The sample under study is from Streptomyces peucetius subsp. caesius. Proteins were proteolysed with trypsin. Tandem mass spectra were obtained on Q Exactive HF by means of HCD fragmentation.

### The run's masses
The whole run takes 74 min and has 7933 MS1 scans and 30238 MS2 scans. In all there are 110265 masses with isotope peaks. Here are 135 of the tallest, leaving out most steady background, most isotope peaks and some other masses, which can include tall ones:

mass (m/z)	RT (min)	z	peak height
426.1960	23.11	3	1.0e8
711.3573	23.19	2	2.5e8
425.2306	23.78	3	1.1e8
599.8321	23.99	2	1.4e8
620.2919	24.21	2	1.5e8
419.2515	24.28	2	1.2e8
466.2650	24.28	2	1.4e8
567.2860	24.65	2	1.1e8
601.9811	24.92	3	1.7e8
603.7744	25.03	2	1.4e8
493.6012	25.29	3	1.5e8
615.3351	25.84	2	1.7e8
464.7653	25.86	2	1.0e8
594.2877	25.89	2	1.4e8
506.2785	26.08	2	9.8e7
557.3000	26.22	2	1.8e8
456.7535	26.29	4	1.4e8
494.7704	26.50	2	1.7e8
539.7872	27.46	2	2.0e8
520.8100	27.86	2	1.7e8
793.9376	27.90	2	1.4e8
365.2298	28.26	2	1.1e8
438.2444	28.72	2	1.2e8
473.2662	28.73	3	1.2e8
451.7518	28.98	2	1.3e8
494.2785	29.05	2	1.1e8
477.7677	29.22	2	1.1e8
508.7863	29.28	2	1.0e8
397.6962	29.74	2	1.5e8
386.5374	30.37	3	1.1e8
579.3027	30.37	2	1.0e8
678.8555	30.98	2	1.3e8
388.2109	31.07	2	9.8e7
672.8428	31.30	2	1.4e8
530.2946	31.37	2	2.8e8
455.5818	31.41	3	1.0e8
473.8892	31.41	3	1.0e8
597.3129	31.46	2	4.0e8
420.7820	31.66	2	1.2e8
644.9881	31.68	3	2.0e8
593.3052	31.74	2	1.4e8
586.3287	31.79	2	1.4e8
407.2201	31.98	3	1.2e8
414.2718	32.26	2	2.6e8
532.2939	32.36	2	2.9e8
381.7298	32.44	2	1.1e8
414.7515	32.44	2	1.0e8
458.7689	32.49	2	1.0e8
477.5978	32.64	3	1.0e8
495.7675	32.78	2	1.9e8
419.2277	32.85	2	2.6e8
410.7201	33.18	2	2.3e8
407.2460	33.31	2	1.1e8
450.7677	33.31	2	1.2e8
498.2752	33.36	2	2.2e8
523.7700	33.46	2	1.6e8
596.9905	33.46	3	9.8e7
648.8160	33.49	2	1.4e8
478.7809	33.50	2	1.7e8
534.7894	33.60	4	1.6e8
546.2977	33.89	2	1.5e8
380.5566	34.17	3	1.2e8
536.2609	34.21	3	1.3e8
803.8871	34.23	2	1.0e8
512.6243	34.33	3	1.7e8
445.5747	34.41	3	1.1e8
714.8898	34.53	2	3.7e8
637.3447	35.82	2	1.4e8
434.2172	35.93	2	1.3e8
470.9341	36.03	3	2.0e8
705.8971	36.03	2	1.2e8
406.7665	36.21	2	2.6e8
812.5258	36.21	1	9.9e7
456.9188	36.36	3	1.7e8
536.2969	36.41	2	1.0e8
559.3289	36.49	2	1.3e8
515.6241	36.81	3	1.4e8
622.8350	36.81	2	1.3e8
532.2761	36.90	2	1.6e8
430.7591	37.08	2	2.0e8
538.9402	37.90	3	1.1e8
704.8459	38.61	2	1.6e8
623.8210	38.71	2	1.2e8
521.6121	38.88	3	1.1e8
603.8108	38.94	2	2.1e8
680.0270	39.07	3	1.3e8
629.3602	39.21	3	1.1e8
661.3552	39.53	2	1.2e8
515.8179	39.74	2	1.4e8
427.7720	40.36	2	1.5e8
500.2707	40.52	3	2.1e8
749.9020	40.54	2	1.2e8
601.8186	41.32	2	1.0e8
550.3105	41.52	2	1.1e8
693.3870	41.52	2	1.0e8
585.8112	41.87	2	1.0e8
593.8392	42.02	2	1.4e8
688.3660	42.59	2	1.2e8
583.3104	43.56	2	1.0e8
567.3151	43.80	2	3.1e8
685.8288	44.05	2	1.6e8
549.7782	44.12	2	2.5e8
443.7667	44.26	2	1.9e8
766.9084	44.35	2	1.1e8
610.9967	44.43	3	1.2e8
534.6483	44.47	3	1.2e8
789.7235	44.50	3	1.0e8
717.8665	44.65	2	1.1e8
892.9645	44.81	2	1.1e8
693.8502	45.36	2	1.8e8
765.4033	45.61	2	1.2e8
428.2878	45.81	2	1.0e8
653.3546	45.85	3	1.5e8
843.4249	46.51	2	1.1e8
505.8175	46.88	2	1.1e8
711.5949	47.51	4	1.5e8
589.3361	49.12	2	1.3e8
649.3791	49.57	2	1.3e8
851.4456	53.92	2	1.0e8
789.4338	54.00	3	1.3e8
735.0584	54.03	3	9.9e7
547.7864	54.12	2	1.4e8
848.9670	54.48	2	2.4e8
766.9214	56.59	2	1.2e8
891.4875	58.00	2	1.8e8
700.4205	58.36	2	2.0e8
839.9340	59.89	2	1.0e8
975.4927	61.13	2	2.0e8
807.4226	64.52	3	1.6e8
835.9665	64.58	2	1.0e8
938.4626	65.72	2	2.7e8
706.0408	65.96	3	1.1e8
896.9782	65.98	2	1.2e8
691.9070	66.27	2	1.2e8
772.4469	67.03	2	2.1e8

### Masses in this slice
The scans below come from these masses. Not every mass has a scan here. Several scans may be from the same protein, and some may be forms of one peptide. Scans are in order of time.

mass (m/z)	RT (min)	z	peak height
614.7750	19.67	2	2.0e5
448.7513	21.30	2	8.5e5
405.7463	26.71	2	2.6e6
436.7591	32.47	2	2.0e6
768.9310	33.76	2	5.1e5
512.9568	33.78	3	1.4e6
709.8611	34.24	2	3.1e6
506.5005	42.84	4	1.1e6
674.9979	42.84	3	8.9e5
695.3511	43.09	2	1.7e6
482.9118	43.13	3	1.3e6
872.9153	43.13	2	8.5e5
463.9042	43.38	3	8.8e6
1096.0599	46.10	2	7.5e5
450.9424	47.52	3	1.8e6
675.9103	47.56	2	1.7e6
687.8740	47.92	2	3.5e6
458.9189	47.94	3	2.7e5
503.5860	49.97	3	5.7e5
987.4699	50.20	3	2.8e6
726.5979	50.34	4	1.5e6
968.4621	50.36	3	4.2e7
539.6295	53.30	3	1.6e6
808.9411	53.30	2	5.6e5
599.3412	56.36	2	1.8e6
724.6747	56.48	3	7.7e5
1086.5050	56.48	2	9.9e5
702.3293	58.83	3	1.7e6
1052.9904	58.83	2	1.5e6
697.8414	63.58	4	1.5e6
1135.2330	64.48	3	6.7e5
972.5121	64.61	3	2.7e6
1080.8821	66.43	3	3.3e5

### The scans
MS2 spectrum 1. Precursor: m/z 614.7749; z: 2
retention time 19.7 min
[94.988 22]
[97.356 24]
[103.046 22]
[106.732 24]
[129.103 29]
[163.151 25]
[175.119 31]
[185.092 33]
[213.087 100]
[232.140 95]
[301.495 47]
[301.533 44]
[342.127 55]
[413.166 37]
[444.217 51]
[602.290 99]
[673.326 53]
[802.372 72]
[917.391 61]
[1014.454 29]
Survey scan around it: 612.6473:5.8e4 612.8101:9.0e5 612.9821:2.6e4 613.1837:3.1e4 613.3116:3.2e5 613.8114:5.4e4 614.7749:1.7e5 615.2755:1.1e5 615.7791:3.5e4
Top candidate: VDPDEASAPDGR
Confidence: 99%
Alternatives: -
Identified fragments: 175.119 -> y_1, 232.140 -> y_2, 444.217 -> y_4, 602.290 -> y_6, 673.326 -> y_7, 802.372 -> y_8, 917.391 -> y_9, 1014.454 -> y_10, 185.092 -> internal-DP-28, 213.087 -> internal-DP, 342.127 -> internal-PDE, 413.166 -> internal-PDEA

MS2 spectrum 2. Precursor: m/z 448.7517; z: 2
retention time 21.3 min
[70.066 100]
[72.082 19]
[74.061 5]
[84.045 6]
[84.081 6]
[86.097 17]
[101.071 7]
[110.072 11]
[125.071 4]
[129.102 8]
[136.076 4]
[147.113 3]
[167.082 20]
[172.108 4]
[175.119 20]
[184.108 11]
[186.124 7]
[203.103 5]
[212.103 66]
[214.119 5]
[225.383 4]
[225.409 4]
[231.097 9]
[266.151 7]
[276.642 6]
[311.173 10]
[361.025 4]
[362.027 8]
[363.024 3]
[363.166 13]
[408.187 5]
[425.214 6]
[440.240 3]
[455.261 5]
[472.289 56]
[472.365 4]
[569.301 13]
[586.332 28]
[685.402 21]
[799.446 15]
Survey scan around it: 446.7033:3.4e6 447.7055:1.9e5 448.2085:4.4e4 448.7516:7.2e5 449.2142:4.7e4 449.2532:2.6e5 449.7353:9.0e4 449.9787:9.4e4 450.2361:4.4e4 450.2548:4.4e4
Top candidate: PNVNPTVR
Confidence: 99%
Alternatives: -
Identified fragments: 175.119 -> y_1, 472.289 -> y_4, 586.332 -> y_5, 685.402 -> y_6, 799.446 -> y_7, 212.103 -> b_2, 311.173 -> b_3, 425.214 -> b_4, 455.261 -> y_4-17, 569.301 -> y_5-17, 408.187 -> b_4-17, 184.108 -> a_2, 440.240 -> parent-17^2, 186.124 -> internal-NV-28, 214.119 -> internal-NV, 70.066 -> immonium P, 72.082 -> immonium V, 74.061 -> immonium T

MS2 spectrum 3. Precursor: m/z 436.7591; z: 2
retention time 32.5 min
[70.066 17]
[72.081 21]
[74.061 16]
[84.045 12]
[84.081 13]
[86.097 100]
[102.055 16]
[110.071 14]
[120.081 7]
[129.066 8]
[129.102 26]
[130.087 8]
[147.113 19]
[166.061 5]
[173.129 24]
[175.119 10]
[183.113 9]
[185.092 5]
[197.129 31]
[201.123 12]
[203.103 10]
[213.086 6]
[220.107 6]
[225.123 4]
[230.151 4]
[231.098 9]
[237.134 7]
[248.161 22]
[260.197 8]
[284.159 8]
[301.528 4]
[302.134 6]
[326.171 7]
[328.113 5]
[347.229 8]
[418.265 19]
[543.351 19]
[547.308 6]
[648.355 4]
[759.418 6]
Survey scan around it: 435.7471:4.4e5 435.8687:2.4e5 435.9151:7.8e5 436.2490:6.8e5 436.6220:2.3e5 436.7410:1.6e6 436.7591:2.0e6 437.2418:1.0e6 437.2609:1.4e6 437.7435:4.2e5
Top candidate: LSEPSVLK
Confidence: 98%
Alternatives: -
Identified fragments: 147.113 -> y_1, 260.197 -> y_2, 543.351 -> y_5, 759.418 -> y_7, 201.123 -> b_2, 129.102 -> y_1-18, 130.087 -> y_1-17, 183.113 -> b_2-18, 173.129 -> a_2, 185.092 -> internal-PS, 284.159 -> internal-PSV, 70.066 -> immonium P, 72.081 -> immonium V, 84.045 -> immonium E-18, 84.081 -> immonium K-17, 86.097 -> immonium L/I, 102.055 -> immonium E

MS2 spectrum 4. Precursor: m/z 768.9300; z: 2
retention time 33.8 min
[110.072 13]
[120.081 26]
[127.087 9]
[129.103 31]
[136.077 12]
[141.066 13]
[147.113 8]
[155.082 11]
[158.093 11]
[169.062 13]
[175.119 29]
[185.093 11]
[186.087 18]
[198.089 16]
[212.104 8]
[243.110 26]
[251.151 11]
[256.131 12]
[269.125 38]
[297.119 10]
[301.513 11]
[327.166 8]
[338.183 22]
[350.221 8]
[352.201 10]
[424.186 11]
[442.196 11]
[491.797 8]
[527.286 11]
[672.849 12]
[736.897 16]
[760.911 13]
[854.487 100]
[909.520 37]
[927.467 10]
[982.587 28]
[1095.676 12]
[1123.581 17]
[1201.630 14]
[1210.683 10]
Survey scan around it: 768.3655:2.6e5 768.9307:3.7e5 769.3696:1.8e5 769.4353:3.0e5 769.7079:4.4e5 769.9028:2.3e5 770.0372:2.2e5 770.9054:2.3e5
Top candidate: GPTADIKPGNNLALR
Confidence: 99%
Alternatives: -
Identified fragments: 175.119 -> y_1, 854.487 -> y_8, 982.587 -> y_9, 491.797 -> y_9^2, 1095.676 -> y_10, 1210.683 -> y_11, 155.082 -> b_2, 256.131 -> b_3, 327.166 -> b_4, 442.196 -> b_5, 158.093 -> y_1-17, 424.186 -> b_5-18, 127.087 -> a_2, 269.125 -> internal-PGN

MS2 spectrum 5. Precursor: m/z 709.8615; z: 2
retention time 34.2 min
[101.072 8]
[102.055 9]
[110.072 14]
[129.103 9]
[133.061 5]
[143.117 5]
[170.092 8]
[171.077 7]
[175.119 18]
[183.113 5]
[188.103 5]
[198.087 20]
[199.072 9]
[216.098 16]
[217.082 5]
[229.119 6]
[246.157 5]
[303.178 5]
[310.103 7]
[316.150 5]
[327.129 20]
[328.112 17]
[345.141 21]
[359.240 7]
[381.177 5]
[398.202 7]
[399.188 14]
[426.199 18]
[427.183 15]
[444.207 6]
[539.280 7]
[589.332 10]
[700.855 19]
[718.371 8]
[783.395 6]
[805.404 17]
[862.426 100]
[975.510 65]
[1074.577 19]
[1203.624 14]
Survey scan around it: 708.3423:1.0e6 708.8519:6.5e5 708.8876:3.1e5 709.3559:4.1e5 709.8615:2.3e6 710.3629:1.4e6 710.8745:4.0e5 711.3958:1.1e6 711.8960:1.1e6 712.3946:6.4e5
Top candidate: QSEVLGSETELAR
Confidence: 99%
Alternatives: -
Identified fragments: 175.119 -> y_1, 246.157 -> y_2, 359.240 -> y_3, 589.332 -> y_5, 718.371 -> y_6, 805.404 -> y_7, 862.426 -> y_8, 975.510 -> y_9, 1074.577 -> y_10, 1203.624 -> y_11, 216.098 -> b_2, 345.141 -> b_3, 444.207 -> b_4, 198.087 -> b_2-18, 199.072 -> b_2-17, 327.129 -> b_3-18, 328.112 -> b_3-17, 426.199 -> b_4-18, 427.183 -> b_4-17, 539.280 -> b_5-18, 101.072 -> a_1, 188.103 -> a_2, 700.855 -> parent-18^2, 217.082 -> internal-SE, 229.119 -> internal-EV, 316.150 -> internal-SEV, 102.055 -> immonium E

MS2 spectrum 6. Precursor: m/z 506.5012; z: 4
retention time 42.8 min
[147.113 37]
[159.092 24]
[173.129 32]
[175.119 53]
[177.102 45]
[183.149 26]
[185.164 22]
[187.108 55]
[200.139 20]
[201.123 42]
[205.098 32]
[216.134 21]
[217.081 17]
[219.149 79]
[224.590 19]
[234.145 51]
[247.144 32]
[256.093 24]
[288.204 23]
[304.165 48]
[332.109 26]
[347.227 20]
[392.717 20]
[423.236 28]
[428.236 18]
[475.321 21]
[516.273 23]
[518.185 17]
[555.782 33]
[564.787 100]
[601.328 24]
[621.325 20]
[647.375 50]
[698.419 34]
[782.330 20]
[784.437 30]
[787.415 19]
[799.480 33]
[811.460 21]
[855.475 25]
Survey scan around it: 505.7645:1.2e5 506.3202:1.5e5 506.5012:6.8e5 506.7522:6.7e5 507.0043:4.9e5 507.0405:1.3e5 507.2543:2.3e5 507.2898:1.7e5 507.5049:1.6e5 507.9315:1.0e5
Top candidate: VFGFTDDLGSEAHGDKLSK
Confidence: 99%
Alternatives: -
Identified fragments: 147.113 -> y_1, 234.145 -> y_2, 347.227 -> y_3, 475.321 -> y_4, 647.375 -> y_6, 784.437 -> y_7, 392.717 -> y_7^2, 855.475 -> y_8, 428.236 -> y_8^2, 564.787 -> y_11^2, 621.325 -> y_12^2, 247.144 -> b_2, 304.165 -> b_3, 782.330 -> b_7, 216.134 -> y_2-18, 555.782 -> y_11-18^2, 219.149 -> a_2, 173.129 -> internal-LS-28, 177.102 -> internal-FG-28, 201.123 -> internal-LS, 205.098 -> internal-FG, 217.081 -> internal-TD, 332.109 -> internal-TDD

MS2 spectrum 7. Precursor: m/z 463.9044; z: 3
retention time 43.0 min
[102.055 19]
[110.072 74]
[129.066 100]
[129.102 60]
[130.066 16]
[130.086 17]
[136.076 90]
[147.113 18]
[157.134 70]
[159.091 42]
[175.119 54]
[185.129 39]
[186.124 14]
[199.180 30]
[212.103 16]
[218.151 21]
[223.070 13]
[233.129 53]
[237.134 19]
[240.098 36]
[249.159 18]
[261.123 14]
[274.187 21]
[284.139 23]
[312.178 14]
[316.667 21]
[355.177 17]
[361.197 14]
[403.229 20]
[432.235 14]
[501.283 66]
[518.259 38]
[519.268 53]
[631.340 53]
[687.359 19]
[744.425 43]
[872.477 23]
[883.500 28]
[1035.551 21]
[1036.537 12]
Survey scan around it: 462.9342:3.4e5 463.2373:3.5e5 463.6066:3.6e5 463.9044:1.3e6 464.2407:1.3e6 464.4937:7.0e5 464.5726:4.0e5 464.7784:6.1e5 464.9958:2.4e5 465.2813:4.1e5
Top candidate: EQPYGKWPWAK
Confidence: 99%
Alternatives: -
Identified fragments: 147.113 -> y_1, 218.151 -> y_2, 501.283 -> y_4, 687.359 -> y_5, 872.477 -> y_7, 1035.551 -> y_8, 129.102 -> y_1-18, 130.086 -> y_1-17, 240.098 -> b_2-18, 102.055 -> a_1, 355.177 -> internal-PWA, 136.076 -> immonium Y, 159.091 -> immonium W

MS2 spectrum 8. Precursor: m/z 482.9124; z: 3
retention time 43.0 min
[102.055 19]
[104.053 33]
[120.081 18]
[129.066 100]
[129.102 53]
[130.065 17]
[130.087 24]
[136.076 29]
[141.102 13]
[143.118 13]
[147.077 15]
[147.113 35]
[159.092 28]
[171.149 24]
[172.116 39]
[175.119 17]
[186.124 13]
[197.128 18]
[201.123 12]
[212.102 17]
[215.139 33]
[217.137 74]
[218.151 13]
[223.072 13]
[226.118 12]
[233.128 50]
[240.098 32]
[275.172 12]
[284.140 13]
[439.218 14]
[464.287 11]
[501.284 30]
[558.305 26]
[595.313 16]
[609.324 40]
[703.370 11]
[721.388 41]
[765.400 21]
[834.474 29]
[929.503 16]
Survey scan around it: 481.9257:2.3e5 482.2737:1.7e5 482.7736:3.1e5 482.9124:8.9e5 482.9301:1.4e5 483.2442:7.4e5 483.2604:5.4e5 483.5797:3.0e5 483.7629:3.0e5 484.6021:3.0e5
Against scan 7, the neutral mass is about 57.02 Da heavier. The peaks in common include scan 7's y_1, y_2 and y_4. Moved by the same mass: that scan's y_7 to 929.503.
Top candidate: EQPYGK[Carbamidomethyl]WPWAK
Confidence: 70%
Alternatives: something unlisted - 30%
Identified fragments: 147.113 -> y_1, 218.151 -> y_2, 501.284 -> y_4, 929.503 -> y_7, 595.313 -> y_9^2, 129.102 -> y_1-18, 130.087 -> y_1-17, 201.123 -> y_2-17, 240.098 -> b_2-18, 102.055 -> a_1, 136.076 -> immonium Y, 159.092 -> immonium W

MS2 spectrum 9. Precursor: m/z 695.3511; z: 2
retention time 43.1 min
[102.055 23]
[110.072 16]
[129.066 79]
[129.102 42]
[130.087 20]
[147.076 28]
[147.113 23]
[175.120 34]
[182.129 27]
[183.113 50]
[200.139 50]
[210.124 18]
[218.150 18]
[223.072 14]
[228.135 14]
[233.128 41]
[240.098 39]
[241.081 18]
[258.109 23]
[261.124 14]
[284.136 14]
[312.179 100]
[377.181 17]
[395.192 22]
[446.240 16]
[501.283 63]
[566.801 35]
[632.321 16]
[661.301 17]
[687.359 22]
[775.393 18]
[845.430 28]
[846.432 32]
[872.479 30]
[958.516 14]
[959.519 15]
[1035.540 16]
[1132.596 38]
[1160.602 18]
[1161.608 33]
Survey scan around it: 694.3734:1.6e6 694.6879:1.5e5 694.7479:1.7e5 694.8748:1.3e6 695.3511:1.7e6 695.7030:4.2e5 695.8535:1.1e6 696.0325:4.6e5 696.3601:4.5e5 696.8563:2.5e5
The same neutral mass as scan 7, in a different charge state and at about the same time. Shared peaks include scan 7's y_1, y_2, y_4, y_5, y_7 and y_8.
Top candidate: EQPYGKWPWAK
Confidence: 99%
Alternatives: -
Identified fragments: 147.113 -> y_1, 218.150 -> y_2, 501.283 -> y_4, 687.359 -> y_5, 872.479 -> y_7, 1035.540 -> y_8, 1132.596 -> y_9, 566.801 -> y_9^2, 258.109 -> b_2, 129.102 -> y_1-18, 130.087 -> y_1-17, 200.139 -> y_2-18, 240.098 -> b_2-18, 241.081 -> b_2-17, 102.055 -> a_1, 446.240 -> internal-PYGK, 632.321 -> internal-PYGKW
Likely also present: QVTTLALSFDHR/2 at m/z 694.37, with 175.120 -> y_1, 228.135 -> b_2, 312.179 -> y_2, 661.301 -> y_5, 845.430 -> y_7, 958.516 -> y_8, 1160.602 -> y_10

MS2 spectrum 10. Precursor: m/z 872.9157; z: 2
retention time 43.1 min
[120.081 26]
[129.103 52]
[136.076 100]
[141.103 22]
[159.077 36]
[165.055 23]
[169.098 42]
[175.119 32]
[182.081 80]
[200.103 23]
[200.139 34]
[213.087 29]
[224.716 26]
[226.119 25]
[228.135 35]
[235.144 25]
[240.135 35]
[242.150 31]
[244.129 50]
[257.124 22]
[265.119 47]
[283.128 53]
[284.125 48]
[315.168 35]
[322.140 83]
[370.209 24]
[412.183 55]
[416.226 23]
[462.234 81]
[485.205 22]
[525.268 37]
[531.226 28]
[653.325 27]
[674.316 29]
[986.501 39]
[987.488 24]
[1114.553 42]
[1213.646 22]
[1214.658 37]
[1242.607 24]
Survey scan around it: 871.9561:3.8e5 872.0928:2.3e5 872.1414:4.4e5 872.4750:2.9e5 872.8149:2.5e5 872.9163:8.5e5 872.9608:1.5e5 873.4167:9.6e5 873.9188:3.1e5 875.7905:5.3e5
Top candidate: KDFAPDAQLQQYGTY
Confidence: 99%
Alternatives: -
Identified fragments: 182.081 -> y_1, 283.128 -> y_2, 244.129 -> b_2, 462.234 -> b_4, 674.316 -> b_6, 986.501 -> b_9, 1114.553 -> b_10, 1242.607 -> b_11, 265.119 -> y_2-18, 322.140 -> y_3-18, 485.205 -> y_4-18, 226.119 -> b_2-18, 141.103 -> internal-AP-28, 159.077 -> internal-GT, 169.098 -> internal-AP, 200.103 -> internal-AQ, 213.087 -> internal-PD, 242.150 -> internal-QL, 257.124 -> internal-QQ, 284.125 -> internal-APD, 370.209 -> internal-QLQ, 412.183 -> internal-PDAQ, 525.268 -> internal-PDAQL, 653.325 -> internal-PDAQLQ, 120.081 -> immonium F, 136.076 -> immonium Y

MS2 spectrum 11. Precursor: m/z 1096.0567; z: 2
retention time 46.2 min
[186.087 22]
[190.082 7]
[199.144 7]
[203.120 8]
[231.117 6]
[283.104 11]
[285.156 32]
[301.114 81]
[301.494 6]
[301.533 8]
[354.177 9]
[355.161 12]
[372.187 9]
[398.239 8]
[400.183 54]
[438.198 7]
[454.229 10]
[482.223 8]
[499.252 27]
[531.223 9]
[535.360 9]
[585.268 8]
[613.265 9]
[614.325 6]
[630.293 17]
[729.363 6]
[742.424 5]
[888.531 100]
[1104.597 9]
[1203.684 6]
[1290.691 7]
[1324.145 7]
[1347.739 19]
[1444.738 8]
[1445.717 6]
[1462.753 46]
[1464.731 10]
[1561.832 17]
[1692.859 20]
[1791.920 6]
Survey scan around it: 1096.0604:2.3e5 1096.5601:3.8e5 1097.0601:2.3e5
Top candidate: no reliable match

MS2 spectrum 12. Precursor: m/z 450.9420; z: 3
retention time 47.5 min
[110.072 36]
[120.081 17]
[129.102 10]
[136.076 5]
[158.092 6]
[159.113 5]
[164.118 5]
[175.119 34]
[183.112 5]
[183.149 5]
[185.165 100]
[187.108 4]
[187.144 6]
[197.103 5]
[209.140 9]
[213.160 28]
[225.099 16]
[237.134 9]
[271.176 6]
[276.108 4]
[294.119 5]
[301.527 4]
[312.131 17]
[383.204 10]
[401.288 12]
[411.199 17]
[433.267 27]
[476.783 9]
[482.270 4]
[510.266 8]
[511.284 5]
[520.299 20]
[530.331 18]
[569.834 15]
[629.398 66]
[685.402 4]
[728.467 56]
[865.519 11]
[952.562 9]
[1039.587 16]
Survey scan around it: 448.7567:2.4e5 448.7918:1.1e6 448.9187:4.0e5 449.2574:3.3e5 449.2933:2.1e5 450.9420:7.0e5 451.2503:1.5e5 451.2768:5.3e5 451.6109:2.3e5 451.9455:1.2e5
Top candidate: VLVSSHVVELLR
Confidence: 99%
Alternatives: -
Identified fragments: 175.119 -> y_1, 401.288 -> y_3, 530.331 -> y_4, 629.398 -> y_5, 728.467 -> y_6, 865.519 -> y_7, 433.267 -> y_7^2, 952.562 -> y_8, 476.783 -> y_8^2, 1039.587 -> y_9, 520.299 -> y_9^2, 569.834 -> y_10^2, 213.160 -> b_2, 158.092 -> y_1-17, 271.176 -> y_2-17, 185.165 -> a_2, 159.113 -> internal-VS-28, 187.108 -> internal-VS, 197.103 -> internal-SH-28, 209.140 -> internal-HV-28, 225.099 -> internal-SH, 237.134 -> internal-HV, 294.119 -> internal-SSH-18, 312.131 -> internal-SSH, 411.199 -> internal-VSSH, 110.072 -> immonium H

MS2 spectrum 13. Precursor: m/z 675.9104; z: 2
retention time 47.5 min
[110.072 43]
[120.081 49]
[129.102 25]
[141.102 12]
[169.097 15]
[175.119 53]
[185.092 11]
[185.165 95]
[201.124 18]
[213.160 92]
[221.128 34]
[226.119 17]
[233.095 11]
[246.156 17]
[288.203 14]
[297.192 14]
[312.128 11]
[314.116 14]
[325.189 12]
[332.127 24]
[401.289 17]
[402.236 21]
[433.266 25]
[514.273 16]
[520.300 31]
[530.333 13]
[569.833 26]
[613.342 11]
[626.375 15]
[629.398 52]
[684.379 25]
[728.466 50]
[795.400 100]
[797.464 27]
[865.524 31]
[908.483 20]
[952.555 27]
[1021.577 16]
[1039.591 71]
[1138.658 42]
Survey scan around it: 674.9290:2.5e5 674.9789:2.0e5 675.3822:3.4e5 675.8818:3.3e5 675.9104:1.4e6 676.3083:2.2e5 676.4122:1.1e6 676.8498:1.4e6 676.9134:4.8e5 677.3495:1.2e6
Same neutral mass as scan 12, at another charge and at about the same time. Recurring here: scan 12's y_5, y_6, y_7, y_7^2, y_8, y_9, y_9^2 and y_10^2.
Top candidate: VLVSSHVVELLR
Confidence: 99%
Alternatives: -
Identified fragments: 175.119 -> y_1, 288.203 -> y_2, 401.289 -> y_3, 530.333 -> y_4, 629.398 -> y_5, 728.466 -> y_6, 865.524 -> y_7, 433.266 -> y_7^2, 952.555 -> y_8, 1039.591 -> y_9, 520.300 -> y_9^2, 1138.658 -> y_10, 569.833 -> y_10^2, 626.375 -> y_11^2, 213.160 -> b_2, 1021.577 -> y_9-18, 185.165 -> a_2, 312.128 -> internal-SSH, 110.072 -> immonium H

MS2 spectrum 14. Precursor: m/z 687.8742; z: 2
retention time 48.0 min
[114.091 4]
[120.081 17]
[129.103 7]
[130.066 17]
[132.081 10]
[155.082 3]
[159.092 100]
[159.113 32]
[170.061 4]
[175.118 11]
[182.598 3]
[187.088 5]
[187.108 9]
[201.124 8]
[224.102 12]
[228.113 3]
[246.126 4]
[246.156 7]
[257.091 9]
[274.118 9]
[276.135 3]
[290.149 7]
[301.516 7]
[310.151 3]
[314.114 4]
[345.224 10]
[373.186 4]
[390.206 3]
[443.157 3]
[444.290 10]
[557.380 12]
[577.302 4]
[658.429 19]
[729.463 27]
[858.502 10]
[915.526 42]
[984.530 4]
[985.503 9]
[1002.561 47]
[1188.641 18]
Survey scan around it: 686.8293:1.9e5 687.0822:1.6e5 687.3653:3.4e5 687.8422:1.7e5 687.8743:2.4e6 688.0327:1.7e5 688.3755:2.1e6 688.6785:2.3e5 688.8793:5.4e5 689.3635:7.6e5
Top candidate: SVWSGEATLVVAR
Confidence: 99%
Alternatives: -
Source protein: ATP synthase epsilon chain (atpC, A0ABY6ICH5)
Identified fragments: 175.118 -> y_1, 246.156 -> y_2, 345.224 -> y_3, 444.290 -> y_4, 557.380 -> y_5, 658.429 -> y_6, 729.463 -> y_7, 858.502 -> y_8, 915.526 -> y_9, 1002.561 -> y_10, 1188.641 -> y_11, 187.108 -> b_2, 373.186 -> b_3, 159.113 -> a_2, 274.118 -> internal-WS, 159.092 -> immonium W

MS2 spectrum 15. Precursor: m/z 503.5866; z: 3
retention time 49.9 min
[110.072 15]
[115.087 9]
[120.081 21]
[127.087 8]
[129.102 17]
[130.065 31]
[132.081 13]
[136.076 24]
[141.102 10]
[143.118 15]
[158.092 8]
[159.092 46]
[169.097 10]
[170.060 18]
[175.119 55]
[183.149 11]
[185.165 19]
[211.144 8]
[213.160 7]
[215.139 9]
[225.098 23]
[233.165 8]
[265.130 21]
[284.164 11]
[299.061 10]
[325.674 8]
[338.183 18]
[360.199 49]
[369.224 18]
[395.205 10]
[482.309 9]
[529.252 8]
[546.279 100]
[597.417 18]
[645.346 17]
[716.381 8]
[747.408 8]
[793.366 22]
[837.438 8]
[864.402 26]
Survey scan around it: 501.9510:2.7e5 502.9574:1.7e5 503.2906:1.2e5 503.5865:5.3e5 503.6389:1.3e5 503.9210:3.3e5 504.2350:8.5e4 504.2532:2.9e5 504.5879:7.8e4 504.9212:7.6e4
Top candidate: SHLGPWDAVWGQR
Confidence: 99%
Alternatives: -
Identified fragments: 175.119 -> y_1, 360.199 -> y_3, 546.279 -> y_4, 645.346 -> y_5, 716.381 -> y_6, 225.098 -> b_2, 338.183 -> b_3, 395.205 -> b_4, 793.366 -> b_7, 864.402 -> b_8, 158.092 -> y_1-17, 529.252 -> y_4-17, 265.130 -> y_4-17^2, 110.072 -> immonium H, 159.092 -> immonium W

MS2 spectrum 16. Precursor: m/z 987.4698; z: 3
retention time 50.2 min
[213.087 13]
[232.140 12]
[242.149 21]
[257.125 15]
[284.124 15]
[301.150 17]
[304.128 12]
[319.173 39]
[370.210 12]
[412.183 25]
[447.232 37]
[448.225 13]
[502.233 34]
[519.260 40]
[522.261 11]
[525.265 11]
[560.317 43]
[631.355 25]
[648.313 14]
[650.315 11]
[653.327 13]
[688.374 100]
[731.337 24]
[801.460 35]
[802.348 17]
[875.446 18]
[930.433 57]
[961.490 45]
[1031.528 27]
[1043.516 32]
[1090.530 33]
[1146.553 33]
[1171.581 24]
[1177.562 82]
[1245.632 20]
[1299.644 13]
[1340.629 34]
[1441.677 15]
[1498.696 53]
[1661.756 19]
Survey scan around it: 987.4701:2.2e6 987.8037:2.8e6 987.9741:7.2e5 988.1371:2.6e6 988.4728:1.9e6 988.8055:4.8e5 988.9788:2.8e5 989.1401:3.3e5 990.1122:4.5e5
Top candidate: [Carbamidomethyl]-KDFAPDAQLQQYGTYSEC[Carbamidomethyl]LGALQSGR
Confidence: 70%
Alternatives: something unlisted - 30%
Identified fragments: 232.140 -> y_2, 319.173 -> y_3, 447.232 -> y_4, 560.317 -> y_5, 631.355 -> y_6, 688.374 -> y_7, 801.460 -> y_8, 961.490 -> y_9, 1090.530 -> y_10, 1177.562 -> y_11, 1340.629 -> y_12, 1441.677 -> y_13, 1498.696 -> y_14, 1661.756 -> y_15, 301.150 -> b_2, 448.225 -> b_3, 519.260 -> b_4, 731.337 -> b_6, 930.433 -> b_8, 1043.516 -> b_9, 522.261 -> b_9^2, 1171.581 -> b_10, 1299.644 -> b_11, 650.315 -> b_11^2, 284.124 -> b_2-17, 502.233 -> b_4-17, 213.087 -> internal-PD, 242.149 -> internal-QL, 257.125 -> internal-QQ, 370.210 -> internal-QLQ, 412.183 -> internal-PDAQ, 525.265 -> internal-PDAQL, 653.327 -> internal-PDAQLQ

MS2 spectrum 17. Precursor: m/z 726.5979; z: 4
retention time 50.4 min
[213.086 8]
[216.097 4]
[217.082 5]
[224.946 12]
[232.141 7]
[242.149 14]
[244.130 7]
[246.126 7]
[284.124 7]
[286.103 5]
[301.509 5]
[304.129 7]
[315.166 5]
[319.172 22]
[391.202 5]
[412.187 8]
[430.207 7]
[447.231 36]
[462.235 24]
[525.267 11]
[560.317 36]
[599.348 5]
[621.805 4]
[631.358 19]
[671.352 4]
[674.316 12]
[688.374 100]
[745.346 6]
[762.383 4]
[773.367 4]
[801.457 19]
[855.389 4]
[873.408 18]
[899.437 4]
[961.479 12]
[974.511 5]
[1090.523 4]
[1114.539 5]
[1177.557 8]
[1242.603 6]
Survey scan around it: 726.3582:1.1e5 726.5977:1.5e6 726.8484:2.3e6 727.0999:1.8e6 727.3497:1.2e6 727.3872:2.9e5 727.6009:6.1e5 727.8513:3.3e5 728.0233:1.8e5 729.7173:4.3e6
Against scan 10, the neutral mass is about 1158.55 Da heavier. The peaks in common include that scan's b_2, b_4, b_6, b_10 and b_11.
Top candidate: KDFAPDAQLQQYGTYSEC[Carbamidomethyl]LGALQSGR
Confidence: 99%
Alternatives: -
Identified fragments: 232.141 -> y_2, 319.172 -> y_3, 447.231 -> y_4, 560.317 -> y_5, 631.358 -> y_6, 688.374 -> y_7, 801.457 -> y_8, 961.479 -> y_9, 1090.523 -> y_10, 1177.557 -> y_11, 244.130 -> b_2, 391.202 -> b_3, 462.235 -> b_4, 674.316 -> b_6, 745.346 -> b_7, 873.408 -> b_8, 1114.539 -> b_10, 1242.603 -> b_11, 621.805 -> b_11^2, 430.207 -> y_4-17, 671.352 -> y_7-17, 855.389 -> b_8-18, 773.367 -> b_14-18^2, 213.086 -> internal-PD, 216.097 -> internal-QS, 217.082 -> internal-SE, 242.149 -> internal-QL, 284.124 -> internal-APD, 525.267 -> internal-PDAQL

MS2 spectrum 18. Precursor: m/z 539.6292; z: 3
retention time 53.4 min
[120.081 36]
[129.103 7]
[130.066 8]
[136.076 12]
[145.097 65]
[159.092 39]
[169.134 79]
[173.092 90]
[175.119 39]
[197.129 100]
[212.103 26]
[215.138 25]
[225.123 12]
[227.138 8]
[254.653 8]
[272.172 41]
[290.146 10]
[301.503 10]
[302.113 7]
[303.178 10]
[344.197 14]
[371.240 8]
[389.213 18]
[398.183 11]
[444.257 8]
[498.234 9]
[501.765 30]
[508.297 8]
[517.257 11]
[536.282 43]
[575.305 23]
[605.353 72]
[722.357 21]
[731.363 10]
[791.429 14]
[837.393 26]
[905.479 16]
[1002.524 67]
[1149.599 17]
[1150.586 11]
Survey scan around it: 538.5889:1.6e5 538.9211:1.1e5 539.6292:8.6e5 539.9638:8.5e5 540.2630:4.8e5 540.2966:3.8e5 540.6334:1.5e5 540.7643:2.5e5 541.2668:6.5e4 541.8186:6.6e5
Top candidate: TAVPVFPNWPHVPR
Confidence: 99%
Alternatives: -
Identified fragments: 175.119 -> y_1, 272.172 -> y_2, 371.240 -> y_3, 508.297 -> y_4, 254.653 -> y_4^2, 605.353 -> y_5, 303.178 -> y_5^2, 791.429 -> y_6, 905.479 -> y_7, 1002.524 -> y_8, 501.765 -> y_8^2, 1149.599 -> y_9, 575.305 -> y_9^2, 173.092 -> b_2, 145.097 -> a_2, 169.134 -> internal-VP-28, 197.129 -> internal-VP, 212.103 -> internal-PN, 344.197 -> internal-PVF, 398.183 -> internal-PNW, 731.363 -> internal-PNWPHV, 120.081 -> immonium F, 159.092 -> immonium W

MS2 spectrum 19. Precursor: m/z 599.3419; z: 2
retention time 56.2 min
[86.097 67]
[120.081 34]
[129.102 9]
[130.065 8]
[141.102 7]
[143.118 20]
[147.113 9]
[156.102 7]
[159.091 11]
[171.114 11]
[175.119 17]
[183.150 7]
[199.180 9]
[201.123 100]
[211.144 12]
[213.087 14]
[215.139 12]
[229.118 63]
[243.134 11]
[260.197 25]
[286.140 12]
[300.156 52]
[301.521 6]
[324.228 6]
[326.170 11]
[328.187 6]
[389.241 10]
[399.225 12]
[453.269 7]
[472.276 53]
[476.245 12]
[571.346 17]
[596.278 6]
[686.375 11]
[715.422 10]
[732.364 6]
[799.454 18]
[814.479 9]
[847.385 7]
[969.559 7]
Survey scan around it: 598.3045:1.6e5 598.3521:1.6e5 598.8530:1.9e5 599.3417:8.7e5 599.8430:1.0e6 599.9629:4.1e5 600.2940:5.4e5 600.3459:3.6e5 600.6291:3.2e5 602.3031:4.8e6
Top candidate: DIAVLDVPDLK
Confidence: 99%
Alternatives: -
Identified fragments: 147.113 -> y_1, 260.197 -> y_2, 472.276 -> y_4, 571.346 -> y_5, 686.375 -> y_6, 799.454 -> y_7, 969.559 -> y_9, 229.118 -> b_2, 300.156 -> b_3, 399.225 -> b_4, 129.102 -> y_1-18, 201.123 -> a_2, 143.118 -> internal-AV-28, 171.114 -> internal-AV, 213.087 -> internal-PD, 326.170 -> internal-PDL, 328.187 -> internal-VLD, 86.097 -> immonium L/I

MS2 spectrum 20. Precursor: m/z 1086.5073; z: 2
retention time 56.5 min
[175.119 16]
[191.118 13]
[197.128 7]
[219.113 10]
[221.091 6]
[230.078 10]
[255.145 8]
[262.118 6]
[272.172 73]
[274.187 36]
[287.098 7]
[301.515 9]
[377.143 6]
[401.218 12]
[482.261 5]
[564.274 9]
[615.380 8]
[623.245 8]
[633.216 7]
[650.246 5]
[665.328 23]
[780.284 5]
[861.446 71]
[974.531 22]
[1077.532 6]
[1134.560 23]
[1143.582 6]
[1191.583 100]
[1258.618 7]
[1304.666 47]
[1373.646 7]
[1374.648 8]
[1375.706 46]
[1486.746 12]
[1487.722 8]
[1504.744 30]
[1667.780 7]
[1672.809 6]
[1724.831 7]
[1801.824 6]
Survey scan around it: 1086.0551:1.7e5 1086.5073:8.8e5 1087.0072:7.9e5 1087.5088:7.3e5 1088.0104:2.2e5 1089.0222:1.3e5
Top candidate: AFNDGYEALGC[Carbamidomethyl]LPVTYEPR
Confidence: 99%
Alternatives: -
Identified fragments: 175.119 -> y_1, 272.172 -> y_2, 401.218 -> y_3, 564.274 -> y_4, 665.328 -> y_5, 861.446 -> y_7, 974.531 -> y_8, 1134.560 -> y_9, 1191.583 -> y_10, 1304.666 -> y_11, 1375.706 -> y_12, 1504.744 -> y_13, 1724.831 -> y_15, 219.113 -> b_2, 255.145 -> y_2-17, 1486.746 -> y_13-18, 1487.722 -> y_13-17, 780.284 -> b_7-17, 191.118 -> a_2, 197.128 -> internal-PV, 221.091 -> internal-GY, 230.078 -> internal-ND, 262.118 -> internal-FN, 287.098 -> internal-NDG, 377.143 -> internal-FND

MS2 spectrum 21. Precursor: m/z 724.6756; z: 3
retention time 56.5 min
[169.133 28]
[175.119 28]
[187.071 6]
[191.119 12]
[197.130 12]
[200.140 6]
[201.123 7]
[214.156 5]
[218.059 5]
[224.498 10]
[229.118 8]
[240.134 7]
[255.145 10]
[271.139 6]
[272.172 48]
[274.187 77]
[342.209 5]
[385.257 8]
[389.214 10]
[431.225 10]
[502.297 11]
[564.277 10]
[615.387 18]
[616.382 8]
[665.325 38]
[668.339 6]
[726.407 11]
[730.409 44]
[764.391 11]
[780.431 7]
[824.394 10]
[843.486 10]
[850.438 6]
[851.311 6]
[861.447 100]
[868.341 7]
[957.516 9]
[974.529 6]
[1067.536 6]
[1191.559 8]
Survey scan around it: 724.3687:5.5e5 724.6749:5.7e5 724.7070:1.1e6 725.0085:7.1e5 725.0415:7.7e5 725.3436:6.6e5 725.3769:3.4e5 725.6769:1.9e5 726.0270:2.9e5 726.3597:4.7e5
The same neutral mass as scan 20, in a different charge state and at about the same time. Shared peaks include scan 20's y_1, y_2, y_4, y_5, y_7 and y_8.
Top candidate: AFNDGYEALGC[Carbamidomethyl]LPVTYEPR
Confidence: 90%
Alternatives: -
Identified fragments: 175.119 -> y_1, 272.172 -> y_2, 564.277 -> y_4, 665.325 -> y_5, 764.391 -> y_6, 861.447 -> y_7, 431.225 -> y_7^2, 974.529 -> y_8, 868.341 -> b_8, 255.145 -> y_2-17, 851.311 -> b_8-17, 191.119 -> a_2, 169.133 -> internal-PV-28, 197.130 -> internal-PV, 201.123 -> internal-VT, 218.059 -> internal-GC[Carbamidomethyl]

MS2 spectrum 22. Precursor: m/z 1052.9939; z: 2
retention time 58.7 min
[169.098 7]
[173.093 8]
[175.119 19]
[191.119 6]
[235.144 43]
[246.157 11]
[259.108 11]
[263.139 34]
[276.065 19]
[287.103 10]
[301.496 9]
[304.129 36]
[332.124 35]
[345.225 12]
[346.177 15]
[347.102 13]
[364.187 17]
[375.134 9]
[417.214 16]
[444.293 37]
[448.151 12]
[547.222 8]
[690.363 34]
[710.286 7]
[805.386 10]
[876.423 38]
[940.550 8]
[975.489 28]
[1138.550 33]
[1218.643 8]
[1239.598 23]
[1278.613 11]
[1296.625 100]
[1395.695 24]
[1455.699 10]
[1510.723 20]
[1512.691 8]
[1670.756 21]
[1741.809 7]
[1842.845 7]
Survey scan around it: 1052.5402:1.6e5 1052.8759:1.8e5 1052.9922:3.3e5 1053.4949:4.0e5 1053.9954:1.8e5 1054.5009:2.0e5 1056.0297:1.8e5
Top candidate: YVTAC[Carbamidomethyl]DVGTYVADMDVVAR
Confidence: 99%
Alternatives: -
Identified fragments: 175.119 -> y_1, 246.157 -> y_2, 345.225 -> y_3, 444.293 -> y_4, 690.363 -> y_6, 805.386 -> y_7, 876.423 -> y_8, 975.489 -> y_9, 1138.550 -> y_10, 1239.598 -> y_11, 1296.625 -> y_12, 1395.695 -> y_13, 1510.723 -> y_14, 1670.756 -> y_15, 1741.809 -> y_16, 1842.845 -> y_17, 263.139 -> b_2, 364.187 -> b_3, 710.286 -> b_6, 1278.613 -> y_12-18, 346.177 -> b_3-18, 417.214 -> b_4-18, 235.144 -> a_2, 173.093 -> internal-TA, 276.065 -> internal-C[Carbamidomethyl]D, 347.102 -> internal-AC[Carbamidomethyl]D, 375.134 -> internal-C[Carbamidomethyl]DV, 448.151 -> internal-TAC[Carbamidomethyl]D

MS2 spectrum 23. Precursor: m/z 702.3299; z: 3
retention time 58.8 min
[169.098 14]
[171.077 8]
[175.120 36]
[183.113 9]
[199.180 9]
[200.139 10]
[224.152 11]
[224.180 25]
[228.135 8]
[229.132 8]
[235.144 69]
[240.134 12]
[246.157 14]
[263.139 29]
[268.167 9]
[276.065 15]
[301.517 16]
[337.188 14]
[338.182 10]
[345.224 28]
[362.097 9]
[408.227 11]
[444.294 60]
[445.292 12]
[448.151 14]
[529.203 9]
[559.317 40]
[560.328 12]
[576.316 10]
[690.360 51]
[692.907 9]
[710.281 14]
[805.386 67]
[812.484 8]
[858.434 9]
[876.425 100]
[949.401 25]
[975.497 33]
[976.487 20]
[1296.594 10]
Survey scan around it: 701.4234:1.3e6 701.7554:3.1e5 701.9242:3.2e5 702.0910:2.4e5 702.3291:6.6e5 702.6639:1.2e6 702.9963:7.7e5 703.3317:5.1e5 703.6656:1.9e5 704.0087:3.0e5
Same neutral mass as scan 22, in a different charge state and at about the same time. Shared peaks include scan 22's y_1, y_2, y_3, y_4, y_6, y_7, y_8 and y_9.
Top candidate: YVTAC[Carbamidomethyl]DVGTYVADMDVVAR
Confidence: 99%
Alternatives: -
Identified fragments: 175.120 -> y_1, 246.157 -> y_2, 345.224 -> y_3, 444.294 -> y_4, 559.317 -> y_5, 690.360 -> y_6, 805.386 -> y_7, 876.425 -> y_8, 975.497 -> y_9, 263.139 -> b_2, 710.281 -> b_6, 229.132 -> y_2-17, 949.401 -> b_9-18, 235.144 -> a_2, 276.065 -> internal-C[Carbamidomethyl]D, 448.151 -> internal-TAC[Carbamidomethyl]D

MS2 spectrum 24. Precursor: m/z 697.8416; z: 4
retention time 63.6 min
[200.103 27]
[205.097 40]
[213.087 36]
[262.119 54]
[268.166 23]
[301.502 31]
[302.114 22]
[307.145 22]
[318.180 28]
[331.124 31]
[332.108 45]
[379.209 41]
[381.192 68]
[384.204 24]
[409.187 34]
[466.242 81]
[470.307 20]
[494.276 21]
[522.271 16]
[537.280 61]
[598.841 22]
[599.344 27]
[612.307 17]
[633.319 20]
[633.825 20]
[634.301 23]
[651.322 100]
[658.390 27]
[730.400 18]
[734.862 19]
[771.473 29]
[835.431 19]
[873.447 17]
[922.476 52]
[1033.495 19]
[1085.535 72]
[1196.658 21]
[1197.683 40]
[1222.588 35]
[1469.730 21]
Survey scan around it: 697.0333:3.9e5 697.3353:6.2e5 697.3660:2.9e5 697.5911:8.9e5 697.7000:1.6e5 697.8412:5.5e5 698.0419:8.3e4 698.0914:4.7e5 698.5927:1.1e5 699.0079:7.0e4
Top candidate: no reliable match

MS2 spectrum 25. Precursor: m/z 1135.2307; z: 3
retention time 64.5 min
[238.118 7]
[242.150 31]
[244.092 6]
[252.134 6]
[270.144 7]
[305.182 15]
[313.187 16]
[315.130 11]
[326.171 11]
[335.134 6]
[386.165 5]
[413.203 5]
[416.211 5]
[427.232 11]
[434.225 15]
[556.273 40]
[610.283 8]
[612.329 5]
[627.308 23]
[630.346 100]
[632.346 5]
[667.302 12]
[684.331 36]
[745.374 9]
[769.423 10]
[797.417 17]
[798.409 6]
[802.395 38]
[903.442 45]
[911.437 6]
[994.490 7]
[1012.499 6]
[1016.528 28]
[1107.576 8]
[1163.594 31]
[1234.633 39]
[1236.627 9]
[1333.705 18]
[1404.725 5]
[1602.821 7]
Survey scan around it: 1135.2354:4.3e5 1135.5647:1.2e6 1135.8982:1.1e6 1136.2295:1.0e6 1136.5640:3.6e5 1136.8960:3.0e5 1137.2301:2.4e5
Top candidate: no confident match

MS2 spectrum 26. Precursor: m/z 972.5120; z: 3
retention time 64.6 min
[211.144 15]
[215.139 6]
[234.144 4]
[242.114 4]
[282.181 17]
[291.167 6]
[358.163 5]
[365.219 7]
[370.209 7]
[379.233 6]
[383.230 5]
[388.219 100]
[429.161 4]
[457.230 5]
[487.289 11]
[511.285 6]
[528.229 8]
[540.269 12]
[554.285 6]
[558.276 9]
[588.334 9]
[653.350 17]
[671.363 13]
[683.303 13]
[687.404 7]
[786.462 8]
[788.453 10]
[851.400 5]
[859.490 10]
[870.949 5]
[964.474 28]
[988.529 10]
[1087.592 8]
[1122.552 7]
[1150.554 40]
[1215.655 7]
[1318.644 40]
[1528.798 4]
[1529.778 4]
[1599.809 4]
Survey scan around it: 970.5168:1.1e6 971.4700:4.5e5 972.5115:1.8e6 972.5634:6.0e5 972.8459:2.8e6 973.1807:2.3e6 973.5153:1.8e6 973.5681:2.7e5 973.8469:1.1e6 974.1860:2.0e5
Top candidate: [Acetyl]-TESSVHPALWPAPLATGAVEATVTVPGSK
Confidence: 99%
Alternatives: -
Identified fragments: 234.144 -> y_2, 291.167 -> y_3, 388.219 -> y_4, 487.289 -> y_5, 588.334 -> y_6, 687.404 -> y_7, 788.453 -> y_8, 859.490 -> y_9, 988.529 -> y_10, 1087.592 -> y_11, 1215.655 -> y_13, 683.303 -> b_6, 851.400 -> b_8, 964.474 -> b_9, 1150.554 -> b_10, 1318.644 -> b_12, 1528.798 -> b_14, 1599.809 -> b_15, 370.209 -> y_4-18, 429.161 -> b_4-18, 528.229 -> b_5-18, 1122.552 -> a_10, 211.144 -> internal-PL, 242.114 -> internal-PGS, 282.181 -> internal-PAL, 379.233 -> internal-PAPL, 383.230 -> internal-PLAT, 511.285 -> internal-PLATGA

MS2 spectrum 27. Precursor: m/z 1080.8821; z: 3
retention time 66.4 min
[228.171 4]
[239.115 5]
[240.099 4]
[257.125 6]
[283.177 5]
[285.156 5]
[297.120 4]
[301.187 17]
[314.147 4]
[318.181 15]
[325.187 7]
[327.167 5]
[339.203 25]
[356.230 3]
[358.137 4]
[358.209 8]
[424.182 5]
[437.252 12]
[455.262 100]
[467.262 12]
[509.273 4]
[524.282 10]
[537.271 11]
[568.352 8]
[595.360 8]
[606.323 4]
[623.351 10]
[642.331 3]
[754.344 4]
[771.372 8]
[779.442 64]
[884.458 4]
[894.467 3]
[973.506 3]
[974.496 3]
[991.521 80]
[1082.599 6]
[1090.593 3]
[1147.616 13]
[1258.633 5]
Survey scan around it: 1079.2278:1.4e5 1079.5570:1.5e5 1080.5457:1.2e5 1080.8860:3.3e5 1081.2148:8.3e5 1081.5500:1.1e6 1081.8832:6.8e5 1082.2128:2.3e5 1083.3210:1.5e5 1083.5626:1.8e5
Top candidate: GFLLNNELTDFDFTPLQQGVPDPNLPGPGK
Confidence: 90%
Alternatives: -
Identified fragments: 301.187 -> y_3, 358.209 -> y_4, 455.262 -> y_5, 779.442 -> y_8, 894.467 -> y_9, 991.521 -> y_10, 1090.593 -> y_11, 1147.616 -> y_12, 318.181 -> b_3, 283.177 -> y_3-18, 973.506 -> y_10-18, 974.496 -> y_10-17, 1258.633 -> y_13-17, 642.331 -> b_6-17, 771.372 -> b_7-17, 884.458 -> b_8-17, 257.125 -> internal-QQ, 285.156 -> internal-QGV, 314.147 -> internal-QQG, 325.187 -> internal-PNL, 339.203 -> internal-PLQ, 358.137 -> internal-NNE, 424.182 -> internal-PDPN, 467.262 -> internal-PLQQ, 524.282 -> internal-PLQQG, 537.271 -> internal-PDPNL, 623.351 -> internal-PLQQGV

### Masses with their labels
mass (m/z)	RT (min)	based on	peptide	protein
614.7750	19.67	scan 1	VDPDEASAPDGR	-
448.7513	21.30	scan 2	PNVNPTVR	-
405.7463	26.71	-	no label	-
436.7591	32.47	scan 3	LSEPSVLK	-
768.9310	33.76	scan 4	GPTADIKPGNNLALR	-
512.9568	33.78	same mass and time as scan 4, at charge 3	GPTADIKPGNNLALR	-
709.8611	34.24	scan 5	QSEVLGSETELAR	-
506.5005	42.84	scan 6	VFGFTDDLGSEAHGDKLSK	-
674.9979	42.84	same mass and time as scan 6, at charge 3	VFGFTDDLGSEAHGDKLSK	-
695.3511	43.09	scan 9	EQPYGKWPWAK	-
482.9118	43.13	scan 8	EQPYGK[Carbamidomethyl]WPWAK (uncertain)	-
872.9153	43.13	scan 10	KDFAPDAQLQQYGTY	-
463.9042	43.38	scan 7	EQPYGKWPWAK	-
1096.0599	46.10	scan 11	no label	-
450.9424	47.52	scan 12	VLVSSHVVELLR	-
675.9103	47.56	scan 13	VLVSSHVVELLR	-
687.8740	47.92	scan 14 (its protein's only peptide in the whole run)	SVWSGEATLVVAR	atpC (rests on one peptide)
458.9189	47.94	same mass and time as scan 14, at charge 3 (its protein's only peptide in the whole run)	SVWSGEATLVVAR	atpC (rests on one peptide)
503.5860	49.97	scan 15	SHLGPWDAVWGQR	-
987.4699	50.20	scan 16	[Carbamidomethyl]-KDFAPDAQLQQYGTYSEC[Carbamidomethyl]LGALQSGR (uncertain)	-
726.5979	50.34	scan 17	KDFAPDAQLQQYGTYSEC[Carbamidomethyl]LGALQSGR	-
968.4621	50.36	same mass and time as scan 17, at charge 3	KDFAPDAQLQQYGTYSEC[Carbamidomethyl]LGALQSGR	-
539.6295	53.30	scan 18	TAVPVFPNWPHVPR	-
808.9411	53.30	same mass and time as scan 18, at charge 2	TAVPVFPNWPHVPR	-
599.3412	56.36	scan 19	DIAVLDVPDLK	-
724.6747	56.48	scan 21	AFNDGYEALGC[Carbamidomethyl]LPVTYEPR	-
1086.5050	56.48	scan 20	AFNDGYEALGC[Carbamidomethyl]LPVTYEPR	-
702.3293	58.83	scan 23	YVTAC[Carbamidomethyl]DVGTYVADMDVVAR	-
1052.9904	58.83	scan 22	YVTAC[Carbamidomethyl]DVGTYVADMDVVAR	-
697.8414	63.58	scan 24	no label	-
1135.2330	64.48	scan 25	no label	-
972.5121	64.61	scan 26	[Acetyl]-TESSVHPALWPAPLATGAVEATVTVPGSK	-
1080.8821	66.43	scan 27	GFLLNNELTDFDFTPLQQGVPDPNLPGPGK	-